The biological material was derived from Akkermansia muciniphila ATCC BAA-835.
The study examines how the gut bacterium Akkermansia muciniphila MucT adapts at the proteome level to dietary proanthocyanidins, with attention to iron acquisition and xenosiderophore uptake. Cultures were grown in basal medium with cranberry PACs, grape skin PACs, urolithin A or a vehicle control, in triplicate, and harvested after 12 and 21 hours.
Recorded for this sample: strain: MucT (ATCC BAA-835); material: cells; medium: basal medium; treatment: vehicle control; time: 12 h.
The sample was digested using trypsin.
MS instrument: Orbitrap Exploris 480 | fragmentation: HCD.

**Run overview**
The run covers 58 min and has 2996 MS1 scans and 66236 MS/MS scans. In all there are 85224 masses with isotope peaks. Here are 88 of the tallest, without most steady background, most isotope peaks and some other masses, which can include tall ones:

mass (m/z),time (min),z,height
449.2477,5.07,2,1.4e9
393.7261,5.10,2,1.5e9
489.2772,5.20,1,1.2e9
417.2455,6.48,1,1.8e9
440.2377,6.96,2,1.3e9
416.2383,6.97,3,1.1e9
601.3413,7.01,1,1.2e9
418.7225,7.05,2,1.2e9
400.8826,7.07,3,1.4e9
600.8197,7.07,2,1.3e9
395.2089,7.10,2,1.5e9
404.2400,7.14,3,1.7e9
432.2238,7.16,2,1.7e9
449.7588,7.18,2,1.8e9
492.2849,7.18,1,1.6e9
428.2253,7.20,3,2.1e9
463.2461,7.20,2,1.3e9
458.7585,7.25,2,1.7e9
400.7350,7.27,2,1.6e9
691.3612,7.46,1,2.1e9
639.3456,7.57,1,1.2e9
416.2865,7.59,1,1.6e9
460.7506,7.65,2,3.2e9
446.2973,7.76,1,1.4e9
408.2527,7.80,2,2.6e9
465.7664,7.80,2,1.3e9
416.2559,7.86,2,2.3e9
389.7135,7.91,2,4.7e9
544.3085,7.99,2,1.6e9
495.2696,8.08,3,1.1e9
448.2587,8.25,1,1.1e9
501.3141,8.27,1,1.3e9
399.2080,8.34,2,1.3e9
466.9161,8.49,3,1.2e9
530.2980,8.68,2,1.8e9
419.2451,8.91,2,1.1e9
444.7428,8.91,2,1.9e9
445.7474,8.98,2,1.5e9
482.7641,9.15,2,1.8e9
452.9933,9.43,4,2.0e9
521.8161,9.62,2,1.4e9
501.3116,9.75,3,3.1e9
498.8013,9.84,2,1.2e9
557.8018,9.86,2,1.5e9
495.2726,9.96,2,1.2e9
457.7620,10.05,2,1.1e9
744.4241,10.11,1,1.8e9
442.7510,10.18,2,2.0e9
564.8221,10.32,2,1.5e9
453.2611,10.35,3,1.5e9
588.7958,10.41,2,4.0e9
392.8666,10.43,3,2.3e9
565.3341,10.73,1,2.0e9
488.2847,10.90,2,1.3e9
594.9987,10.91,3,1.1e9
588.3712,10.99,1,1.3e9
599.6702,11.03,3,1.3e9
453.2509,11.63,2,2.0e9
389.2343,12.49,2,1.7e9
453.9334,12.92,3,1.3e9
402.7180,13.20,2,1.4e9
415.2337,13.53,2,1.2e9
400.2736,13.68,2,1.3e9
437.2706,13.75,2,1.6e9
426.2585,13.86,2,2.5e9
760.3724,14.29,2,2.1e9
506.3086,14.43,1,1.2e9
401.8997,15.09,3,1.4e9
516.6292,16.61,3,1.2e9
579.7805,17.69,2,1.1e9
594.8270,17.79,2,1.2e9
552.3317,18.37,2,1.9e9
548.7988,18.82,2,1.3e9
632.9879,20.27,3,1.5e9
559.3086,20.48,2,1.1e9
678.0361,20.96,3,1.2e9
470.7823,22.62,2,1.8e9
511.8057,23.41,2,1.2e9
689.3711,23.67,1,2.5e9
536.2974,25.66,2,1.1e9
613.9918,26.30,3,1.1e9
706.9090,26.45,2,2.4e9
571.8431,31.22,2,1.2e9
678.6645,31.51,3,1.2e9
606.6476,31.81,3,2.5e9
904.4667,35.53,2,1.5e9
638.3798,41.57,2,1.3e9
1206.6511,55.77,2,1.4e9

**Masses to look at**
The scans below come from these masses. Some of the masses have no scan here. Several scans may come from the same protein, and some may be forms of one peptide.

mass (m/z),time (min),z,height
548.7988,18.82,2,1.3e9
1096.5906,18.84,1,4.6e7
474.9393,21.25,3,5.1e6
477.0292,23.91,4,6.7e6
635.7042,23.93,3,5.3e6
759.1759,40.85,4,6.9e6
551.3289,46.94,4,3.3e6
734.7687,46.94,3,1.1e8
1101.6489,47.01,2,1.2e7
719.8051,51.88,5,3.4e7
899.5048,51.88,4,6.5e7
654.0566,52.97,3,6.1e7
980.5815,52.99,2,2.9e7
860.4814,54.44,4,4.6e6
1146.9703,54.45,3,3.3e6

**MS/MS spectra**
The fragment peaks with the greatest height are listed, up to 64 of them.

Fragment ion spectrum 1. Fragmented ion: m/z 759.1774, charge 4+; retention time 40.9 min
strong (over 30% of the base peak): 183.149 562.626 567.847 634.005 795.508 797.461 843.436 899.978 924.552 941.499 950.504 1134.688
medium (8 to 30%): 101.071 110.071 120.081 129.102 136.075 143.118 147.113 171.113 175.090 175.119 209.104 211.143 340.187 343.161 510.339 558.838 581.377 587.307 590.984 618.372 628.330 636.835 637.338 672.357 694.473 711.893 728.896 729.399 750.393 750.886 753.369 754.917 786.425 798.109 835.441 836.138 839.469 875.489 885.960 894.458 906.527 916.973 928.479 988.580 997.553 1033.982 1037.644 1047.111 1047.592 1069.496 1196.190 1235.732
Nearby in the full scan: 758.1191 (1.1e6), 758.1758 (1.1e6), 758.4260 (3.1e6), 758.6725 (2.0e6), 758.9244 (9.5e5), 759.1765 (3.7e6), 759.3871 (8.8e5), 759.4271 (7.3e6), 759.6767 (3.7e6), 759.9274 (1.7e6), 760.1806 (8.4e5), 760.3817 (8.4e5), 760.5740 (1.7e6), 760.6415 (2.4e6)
Peak assignments:
147.113  y1
510.339  y4
581.377  y5
795.508  y7
924.552  y8
1037.644  y9
1134.688  y10
567.847  y10++
1235.732  y11
618.372  y11++
587.307  b10++
636.835  b11++
672.357  b12++
728.896  b13++
843.436  b15++
562.626  b15+++
899.978  b16++
950.504  b17++
634.005  b17+++
129.102  y1-H2O
558.838  y10-H2O++
628.330  b11-NH3++
941.499  b17-H2O++
175.090  a2
754.917  parent-NH3++++
143.118  int. VA-CO
171.113  int. VA
183.149  int. PI-CO
209.104  int. AH
211.143  int. PI
340.187  int. PIE
343.161  int. IND
110.071  H immonium
637.338  b11++ M+1
729.399  b13++ M+1
Peptide call: AMSKEERNKVVAINDLTPIETIAHLLK
Probability correct: 99%

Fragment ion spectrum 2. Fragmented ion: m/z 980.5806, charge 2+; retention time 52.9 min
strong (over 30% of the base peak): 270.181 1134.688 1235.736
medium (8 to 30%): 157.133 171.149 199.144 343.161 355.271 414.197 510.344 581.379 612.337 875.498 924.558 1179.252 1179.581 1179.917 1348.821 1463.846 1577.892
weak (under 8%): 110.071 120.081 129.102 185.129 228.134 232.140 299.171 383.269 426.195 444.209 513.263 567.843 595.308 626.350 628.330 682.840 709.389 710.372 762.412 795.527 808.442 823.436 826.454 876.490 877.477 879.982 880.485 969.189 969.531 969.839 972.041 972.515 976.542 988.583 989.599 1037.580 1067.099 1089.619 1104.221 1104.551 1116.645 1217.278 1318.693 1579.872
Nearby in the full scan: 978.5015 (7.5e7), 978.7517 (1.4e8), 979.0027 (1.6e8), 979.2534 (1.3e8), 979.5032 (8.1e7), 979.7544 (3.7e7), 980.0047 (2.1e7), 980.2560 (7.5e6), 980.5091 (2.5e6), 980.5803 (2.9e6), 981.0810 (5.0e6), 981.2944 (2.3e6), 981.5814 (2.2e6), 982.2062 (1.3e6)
Relative to scan 1, the neutral mass is about 1073.53 Da lighter. Shared peaks include scan 1's y4, y5, y8, y10, y10++ and y11.
Peak assignments:
510.344  y4
581.379  y5
924.558  y8
1134.688  y10
567.843  y10++
1235.736  y11
1348.821  y12
1463.846  y13
1577.892  y14
199.144  b2
270.181  b3
383.269  b4
612.337  b6
826.454  b8
129.102  y1-H2O
355.271  y3-H2O
595.308  b6-NH3
171.149  a2
157.133  int. AI-CO
185.129  int. AI
228.134  int. IN
299.171  int. AIN
343.161  int. IND
414.197  int. AIND
444.209  int. NDLT
110.071  H immonium
Peptide call: VVAINDLTPIETIAHLLK
Probability correct: 99%

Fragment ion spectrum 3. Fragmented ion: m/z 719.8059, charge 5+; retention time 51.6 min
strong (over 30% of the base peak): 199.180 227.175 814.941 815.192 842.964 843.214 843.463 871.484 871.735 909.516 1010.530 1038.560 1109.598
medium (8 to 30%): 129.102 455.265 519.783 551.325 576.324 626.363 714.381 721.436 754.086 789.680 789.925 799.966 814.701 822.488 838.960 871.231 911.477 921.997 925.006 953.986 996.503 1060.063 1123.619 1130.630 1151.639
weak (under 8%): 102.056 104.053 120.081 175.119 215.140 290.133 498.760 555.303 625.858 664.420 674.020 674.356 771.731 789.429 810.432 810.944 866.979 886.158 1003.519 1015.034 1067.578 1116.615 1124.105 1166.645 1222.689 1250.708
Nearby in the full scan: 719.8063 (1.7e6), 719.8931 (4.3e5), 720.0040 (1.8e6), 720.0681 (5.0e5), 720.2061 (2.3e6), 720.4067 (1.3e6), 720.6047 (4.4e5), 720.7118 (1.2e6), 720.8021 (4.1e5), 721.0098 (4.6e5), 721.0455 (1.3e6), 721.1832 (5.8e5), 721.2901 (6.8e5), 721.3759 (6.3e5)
Peak assignments:
175.119  y1
551.325  y4
664.420  y5
721.436  y6
822.488  y7
909.516  y8
455.265  y8++
1038.560  y9
519.783  y9++
1151.639  y10
576.324  y10++
1250.708  y11
625.858  y11++
810.944  y15++
925.006  y17++
1130.630  y20++
754.086  y20+++
227.175  b2
1222.689  b11
1123.619  b20++
199.180  a2
102.056  E immonium
120.081  F immonium
626.363  y11++ M+1
Peptide call: ILITVERDPANLPWKDLGVDVVLESTGLFTKR
Probability correct: 90%

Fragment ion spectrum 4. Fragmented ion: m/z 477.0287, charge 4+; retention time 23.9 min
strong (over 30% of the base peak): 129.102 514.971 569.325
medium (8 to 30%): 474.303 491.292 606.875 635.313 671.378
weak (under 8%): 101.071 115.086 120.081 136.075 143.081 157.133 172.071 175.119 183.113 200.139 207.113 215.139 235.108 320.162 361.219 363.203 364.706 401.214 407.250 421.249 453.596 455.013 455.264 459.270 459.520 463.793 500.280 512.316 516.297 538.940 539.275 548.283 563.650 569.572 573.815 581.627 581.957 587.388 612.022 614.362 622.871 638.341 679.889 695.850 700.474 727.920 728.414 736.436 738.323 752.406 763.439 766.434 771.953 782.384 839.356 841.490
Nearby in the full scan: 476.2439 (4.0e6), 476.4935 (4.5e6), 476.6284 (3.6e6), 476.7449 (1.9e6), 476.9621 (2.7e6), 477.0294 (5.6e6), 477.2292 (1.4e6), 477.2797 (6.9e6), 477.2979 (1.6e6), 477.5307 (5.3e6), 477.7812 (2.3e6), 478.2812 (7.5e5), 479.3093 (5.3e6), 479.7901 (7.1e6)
Peak assignments:
175.119  y1
622.871  y11++
679.889  y12++
453.596  y12+++
736.436  y13++
491.292  y13+++
771.953  y14++
514.971  y14+++
569.325  y15+++
612.022  y16+++
459.270  y16++++
200.139  b2
363.203  b3
512.316  y9-NH3++
614.362  y11-NH3++
671.378  y12-NH3++
727.920  y13-NH3++
763.439  y14-NH3++
183.113  b2-NH3
172.071  int. NG
207.113  int. YA-CO
235.108  int. YA
120.081  F immonium
136.075  Y immonium
459.520  y16++++ M+1
Peptide call: AKYAINGFGRIGRNVLR
Probability correct: 90%

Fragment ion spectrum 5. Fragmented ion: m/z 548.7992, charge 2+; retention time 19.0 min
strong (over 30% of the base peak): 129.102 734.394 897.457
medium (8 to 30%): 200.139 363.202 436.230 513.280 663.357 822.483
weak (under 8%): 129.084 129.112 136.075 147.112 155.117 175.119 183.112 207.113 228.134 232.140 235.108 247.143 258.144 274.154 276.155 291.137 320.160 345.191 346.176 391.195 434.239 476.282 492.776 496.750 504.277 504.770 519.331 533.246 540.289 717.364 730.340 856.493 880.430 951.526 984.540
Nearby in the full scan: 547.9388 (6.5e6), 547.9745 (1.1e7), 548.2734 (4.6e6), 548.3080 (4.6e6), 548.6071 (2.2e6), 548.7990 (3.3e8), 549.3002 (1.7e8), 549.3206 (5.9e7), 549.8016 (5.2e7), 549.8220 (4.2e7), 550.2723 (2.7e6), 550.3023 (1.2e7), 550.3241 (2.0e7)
Against scan 4, the neutral mass is about 808.50 Da lighter. Recurring here: that scan's b2, b3 and y1.
Peak assignments:
175.119  y1
232.140  y2
436.230  y4
663.357  y6
734.394  y7
897.457  y8
513.280  y9++
200.139  b2
363.202  b3
434.239  b4
533.246  y5-NH3
717.364  y7-NH3
880.430  y8-NH3
504.770  y9-NH3++
183.112  b2-NH3
345.191  b3-H2O
346.176  b3-NH3
540.289  parent-NH3++
207.113  int. YA-CO
228.134  int. IN
235.108  int. YA
136.075  Y immonium
Peptide call: AKYAINGFGR
Probability correct: 99%
Likely also present: IQLRVPDEK (2+), giving y1 147.112, y2 276.155, b7 822.483, y7 856.493, b8 951.526, y8 984.540

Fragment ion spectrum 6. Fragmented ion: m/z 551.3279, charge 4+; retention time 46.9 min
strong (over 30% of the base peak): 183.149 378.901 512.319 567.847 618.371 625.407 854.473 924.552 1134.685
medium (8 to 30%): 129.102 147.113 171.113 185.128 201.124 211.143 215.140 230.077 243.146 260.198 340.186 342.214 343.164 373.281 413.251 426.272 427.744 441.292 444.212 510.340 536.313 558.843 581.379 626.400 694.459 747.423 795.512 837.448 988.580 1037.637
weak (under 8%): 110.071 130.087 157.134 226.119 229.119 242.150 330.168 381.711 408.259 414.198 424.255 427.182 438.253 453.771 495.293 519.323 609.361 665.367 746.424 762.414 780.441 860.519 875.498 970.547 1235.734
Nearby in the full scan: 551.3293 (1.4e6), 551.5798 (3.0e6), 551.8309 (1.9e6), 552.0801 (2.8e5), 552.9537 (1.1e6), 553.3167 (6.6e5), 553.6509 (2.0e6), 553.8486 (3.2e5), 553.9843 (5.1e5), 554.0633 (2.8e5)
Compared with scan 2, this peptide measures about 242.14 Da heavier. Shared peaks include scan 2's y4, y5, y8, y10, y10++ and y11. Moved by the same mass: scan 2's b3 to 512.319 (b5 here), b4 to 625.407 (b6 here), b6 to 854.473 (b8 here).
Peak assignments:
147.113  y1
260.198  y2
373.281  y3
510.340  y4
581.379  y5
694.459  y6
795.512  y7
924.552  y8
1037.637  y9
519.323  y9++
1134.685  y10
567.847  y10++
378.901  y10+++
1235.734  y11
618.371  y11++
243.146  b2
342.214  b3
512.319  b5
625.407  b6
854.473  b8
427.744  b8++
129.102  y1-H2O
130.087  y1-NH3
453.771  y8-H2O++
558.843  y10-H2O++
609.361  y11-H2O++
780.441  y14-H2O++
226.119  b2-NH3
424.255  b4-NH3
495.293  b5-NH3
837.448  b8-NH3
157.134  int. AI-CO
171.113  int. VA
183.149  int. PI-CO
185.128  int. AI
201.124  int. DL-CO
211.143  int. PI
215.140  int. LT
229.119  int. DL
230.077  int. ND
330.168  int. DLT
340.186  int. PIE
343.164  int. IND
414.198  int. AIND
444.212  int. NDLT
110.071  H immonium
Peptide call: NKVVAINDLTPIETIAHLLK
Probability correct: 99%

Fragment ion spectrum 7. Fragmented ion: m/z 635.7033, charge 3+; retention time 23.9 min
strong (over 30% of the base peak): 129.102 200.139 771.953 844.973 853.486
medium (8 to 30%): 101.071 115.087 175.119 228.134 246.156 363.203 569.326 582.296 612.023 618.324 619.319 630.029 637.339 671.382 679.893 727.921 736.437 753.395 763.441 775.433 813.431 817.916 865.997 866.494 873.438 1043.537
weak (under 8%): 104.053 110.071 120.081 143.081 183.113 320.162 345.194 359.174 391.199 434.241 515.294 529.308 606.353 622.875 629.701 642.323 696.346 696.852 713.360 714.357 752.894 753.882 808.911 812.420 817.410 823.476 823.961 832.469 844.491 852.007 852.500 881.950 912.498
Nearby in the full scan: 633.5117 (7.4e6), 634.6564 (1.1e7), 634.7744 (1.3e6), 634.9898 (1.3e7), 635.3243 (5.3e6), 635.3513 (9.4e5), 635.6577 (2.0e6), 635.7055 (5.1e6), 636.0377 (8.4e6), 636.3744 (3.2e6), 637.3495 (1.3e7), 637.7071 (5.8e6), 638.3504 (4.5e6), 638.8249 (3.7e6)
Same neutral mass as scan 4, in a different charge state and at about the same time. The peaks in common include that scan's b3, y1, y11++, y12++, y13++, y14++, y15+++ and y16+++.
Peak assignments:
175.119  y1
622.875  y11++
679.893  y12++
736.437  y13++
771.953  y14++
853.486  y15++
569.326  y15+++
612.023  y16+++
200.139  b2
363.203  b3
434.241  b4
865.997  b16++
671.382  y12-NH3++
727.921  y13-NH3++
763.441  y14-NH3++
844.973  y15-NH3++
183.113  b2-NH3
345.194  b3-H2O
529.308  b5-H2O
629.701  parent-H2O+++
630.029  parent-NH3+++
228.134  int. IN
120.081  F immonium
866.494  b16++ M+1
Peptide call: AKYAINGFGRIGRNVLR
Probability correct: 90%

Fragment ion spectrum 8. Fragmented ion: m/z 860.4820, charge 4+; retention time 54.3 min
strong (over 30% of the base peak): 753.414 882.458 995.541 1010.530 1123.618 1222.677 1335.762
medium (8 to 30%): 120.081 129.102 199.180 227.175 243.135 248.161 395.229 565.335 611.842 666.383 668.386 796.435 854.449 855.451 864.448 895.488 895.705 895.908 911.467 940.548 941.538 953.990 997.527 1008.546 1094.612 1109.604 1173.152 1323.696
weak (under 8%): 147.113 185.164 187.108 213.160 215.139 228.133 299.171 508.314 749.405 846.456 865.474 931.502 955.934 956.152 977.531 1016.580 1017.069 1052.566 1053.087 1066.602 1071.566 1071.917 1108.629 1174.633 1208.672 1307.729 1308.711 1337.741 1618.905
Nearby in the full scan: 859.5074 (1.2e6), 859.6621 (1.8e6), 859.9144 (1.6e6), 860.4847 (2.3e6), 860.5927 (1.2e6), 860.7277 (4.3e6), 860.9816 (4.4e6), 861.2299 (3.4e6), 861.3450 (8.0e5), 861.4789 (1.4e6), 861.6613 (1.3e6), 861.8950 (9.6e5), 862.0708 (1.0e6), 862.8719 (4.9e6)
Compared with scan 3, this peptide measures about 156.09 Da lighter. Shared peaks include scan 3's b2, b11 and b20++. Moved by the same mass: that scan's y4 to 395.229 (y3 here), y5 to 508.314 (y4 here), y6 to 565.335 (y5 here), y7 to 666.383 (y6 here), y8 to 753.414 (y7 here).
Peak assignments:
147.113  y1
248.161  y2
395.229  y3
508.314  y4
565.335  y5
666.383  y6
753.414  y7
882.458  y8
995.541  y9
1094.612  y10
1308.711  y12
1052.566  y19++
1071.566  y29+++
227.175  b2
940.548  b8
1108.629  b10
1222.677  b11
611.842  b11++
1335.762  b12
668.386  b12++
1618.905  b14
931.502  b16++
1123.618  b20++
749.405  b20+++
1173.152  b21++
129.102  y1-H2O
864.448  y8-H2O
977.531  y9-H2O
199.180  a2
185.164  int. VL-CO
213.160  int. VL
215.139  int. IT
228.133  int. NL
243.135  int. LE
299.171  int. ANL
120.081  F immonium
Peptide call: ILITVERDPANLPWKDLGVDVVLESTGLFTK
Probability correct: 99%

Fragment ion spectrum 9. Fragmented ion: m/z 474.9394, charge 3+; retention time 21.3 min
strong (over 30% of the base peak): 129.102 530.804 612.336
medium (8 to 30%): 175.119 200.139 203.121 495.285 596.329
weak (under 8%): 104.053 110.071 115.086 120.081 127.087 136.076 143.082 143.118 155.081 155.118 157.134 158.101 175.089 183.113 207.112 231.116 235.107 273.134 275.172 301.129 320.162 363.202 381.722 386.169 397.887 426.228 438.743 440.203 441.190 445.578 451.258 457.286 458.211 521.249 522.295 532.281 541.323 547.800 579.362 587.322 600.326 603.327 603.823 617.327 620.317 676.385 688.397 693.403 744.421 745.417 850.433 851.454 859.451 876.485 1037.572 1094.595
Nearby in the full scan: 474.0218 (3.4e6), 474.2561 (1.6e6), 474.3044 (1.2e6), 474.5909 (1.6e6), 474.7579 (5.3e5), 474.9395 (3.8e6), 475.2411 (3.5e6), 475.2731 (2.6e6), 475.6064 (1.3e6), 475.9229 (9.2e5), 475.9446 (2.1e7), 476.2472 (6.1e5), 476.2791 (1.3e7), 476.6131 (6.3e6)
Compared with scan 5, the neutral mass is about 326.21 Da heavier. The peaks in common include that scan's b2, b3 and y1. Moved by the same mass, divided by the ion's charge: scan 5's y9++ to 676.385 (y12++ here).
Peak assignments:
175.119  y1
381.722  y7++
876.485  y8
438.743  y8++
495.285  y9++
530.804  y10++
612.336  y11++
676.385  y12++
451.258  y12+++
200.139  b2
363.202  b3
596.329  b11++
541.323  y5-NH3
745.417  y7-NH3
859.451  y8-NH3
522.295  y10-NH3++
603.823  y11-NH3++
183.113  b2-NH3
207.112  int. YA-CO
235.107  int. YA
120.081  F immonium
136.076  Y immonium
Peptide call: AKYAINGFGRIGR
Probability correct: 99%

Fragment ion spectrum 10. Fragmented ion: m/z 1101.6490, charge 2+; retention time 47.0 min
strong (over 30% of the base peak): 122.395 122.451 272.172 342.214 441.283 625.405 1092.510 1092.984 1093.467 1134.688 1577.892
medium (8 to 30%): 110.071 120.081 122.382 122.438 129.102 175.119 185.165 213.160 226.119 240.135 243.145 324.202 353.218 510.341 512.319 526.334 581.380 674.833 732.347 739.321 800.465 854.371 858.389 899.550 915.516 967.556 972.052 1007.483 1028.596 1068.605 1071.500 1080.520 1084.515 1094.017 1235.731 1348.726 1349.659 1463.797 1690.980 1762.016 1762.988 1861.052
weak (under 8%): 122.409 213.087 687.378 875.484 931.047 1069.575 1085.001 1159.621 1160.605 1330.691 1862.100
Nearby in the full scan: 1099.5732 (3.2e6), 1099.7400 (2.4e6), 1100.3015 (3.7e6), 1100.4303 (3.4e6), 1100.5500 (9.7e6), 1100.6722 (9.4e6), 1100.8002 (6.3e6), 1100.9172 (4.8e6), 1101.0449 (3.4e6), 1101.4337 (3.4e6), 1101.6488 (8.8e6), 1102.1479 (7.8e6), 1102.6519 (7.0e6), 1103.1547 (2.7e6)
Same neutral mass as scan 6, in a different charge state and at about the same time. Shared peaks include scan 6's b2, b3, b5, b6, y4, y5, y10 and y11.
Peak assignments:
510.341  y4
581.380  y5
1134.688  y10
1235.731  y11
1577.892  y14
1690.980  y15
1762.016  y16
931.047  y17++
243.145  b2
342.214  b3
441.283  b4
512.319  b5
625.405  b6
967.556  b9
1068.605  b10
915.516  b17++
972.052  b18++
1028.596  b19++
129.102  y1-H2O
226.119  b2-NH3
324.202  b3-H2O
110.071  H immonium
Peptide call: NKVVAINDLTPIETIAHLLK
Probability correct: 99%

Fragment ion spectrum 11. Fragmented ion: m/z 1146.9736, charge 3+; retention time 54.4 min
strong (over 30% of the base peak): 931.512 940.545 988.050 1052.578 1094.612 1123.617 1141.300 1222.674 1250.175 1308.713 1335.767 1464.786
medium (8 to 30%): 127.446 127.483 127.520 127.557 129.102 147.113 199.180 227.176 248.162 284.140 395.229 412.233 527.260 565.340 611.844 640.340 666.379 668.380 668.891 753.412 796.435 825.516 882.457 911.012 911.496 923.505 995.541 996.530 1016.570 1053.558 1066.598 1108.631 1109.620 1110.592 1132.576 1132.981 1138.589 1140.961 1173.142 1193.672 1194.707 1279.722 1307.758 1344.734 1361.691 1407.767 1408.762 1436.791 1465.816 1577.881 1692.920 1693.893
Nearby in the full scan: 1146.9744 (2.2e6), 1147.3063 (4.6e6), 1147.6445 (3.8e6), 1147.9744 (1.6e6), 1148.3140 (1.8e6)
The same neutral mass as scan 8, in a different charge state and at about the same time. Shared peaks include scan 8's y5, y6, y7, y8, y9, y10, y12 and y19++.
Peak assignments:
147.113  y1
248.162  y2
395.229  y3
565.340  y5
666.379  y6
753.412  y7
882.457  y8
995.541  y9
1094.612  y10
1193.672  y11
1308.713  y12
1407.767  y13
1464.786  y14
1577.881  y15
1692.920  y16
911.012  y17++
1052.578  y19++
1250.175  y23++
227.176  b2
825.516  b7
940.545  b8
1108.631  b10
1222.674  b11
611.844  b11++
1335.767  b12
668.380  b12++
931.512  b16++
988.050  b17++
1016.570  b18++
1123.617  b20++
1173.142  b21++
129.102  y1-H2O
923.505  b8-NH3
199.180  a2
1140.961  parent-H2O+++
1141.300  parent-NH3+++
284.140  int. PW
412.233  int. PWK
527.260  int. PWKD
1408.762  y13 M+1
Peptide call: ILITVERDPANLPWKDLGVDVVLESTGLFTK
Probability correct: 99%

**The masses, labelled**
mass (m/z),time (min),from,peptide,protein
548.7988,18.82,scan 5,AKYAINGFGR,Glyceraldehyde-3-phosphate dehydrogenase (B2UKW7)
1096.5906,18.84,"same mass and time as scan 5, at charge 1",AKYAINGFGR,Glyceraldehyde-3-phosphate dehydrogenase (B2UKW7)
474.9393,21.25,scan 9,AKYAINGFGRIGR,Glyceraldehyde-3-phosphate dehydrogenase (B2UKW7)
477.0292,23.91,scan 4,AKYAINGFGRIGRNVLR,Glyceraldehyde-3-phosphate dehydrogenase (B2UKW7)
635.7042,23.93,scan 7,AKYAINGFGRIGRNVLR,Glyceraldehyde-3-phosphate dehydrogenase (B2UKW7)
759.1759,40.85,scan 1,AMSKEERNKVVAINDLTPIETIAHLLK,Glyceraldehyde-3-phosphate dehydrogenase (B2UKW7)
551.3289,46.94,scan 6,NKVVAINDLTPIETIAHLLK,Glyceraldehyde-3-phosphate dehydrogenase (B2UKW7)
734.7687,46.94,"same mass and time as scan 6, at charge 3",NKVVAINDLTPIETIAHLLK,Glyceraldehyde-3-phosphate dehydrogenase (B2UKW7)
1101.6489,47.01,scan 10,NKVVAINDLTPIETIAHLLK,Glyceraldehyde-3-phosphate dehydrogenase (B2UKW7)
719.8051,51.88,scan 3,ILITVERDPANLPWKDLGVDVVLESTGLFTKR,Glyceraldehyde-3-phosphate dehydrogenase (B2UKW7)
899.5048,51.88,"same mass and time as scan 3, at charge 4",ILITVERDPANLPWKDLGVDVVLESTGLFTKR,Glyceraldehyde-3-phosphate dehydrogenase (B2UKW7)
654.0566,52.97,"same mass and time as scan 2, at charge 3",VVAINDLTPIETIAHLLK,Glyceraldehyde-3-phosphate dehydrogenase (B2UKW7)
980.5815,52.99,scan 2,VVAINDLTPIETIAHLLK,Glyceraldehyde-3-phosphate dehydrogenase (B2UKW7)
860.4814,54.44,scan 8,ILITVERDPANLPWKDLGVDVVLESTGLFTK,Glyceraldehyde-3-phosphate dehydrogenase (B2UKW7)
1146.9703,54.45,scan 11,ILITVERDPANLPWKDLGVDVVLESTGLFTK,Glyceraldehyde-3-phosphate dehydrogenase (B2UKW7)

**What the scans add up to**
- Scans 1, 2, 3, 4, 5, 6, 7, 8, 9, 10 and 11: 8 peptides of Glyceraldehyde-3-phosphate dehydrogenase (Amuc_1417, B2UKW7). These scans cover residues 2-45 and 71-102 of its 341 residues.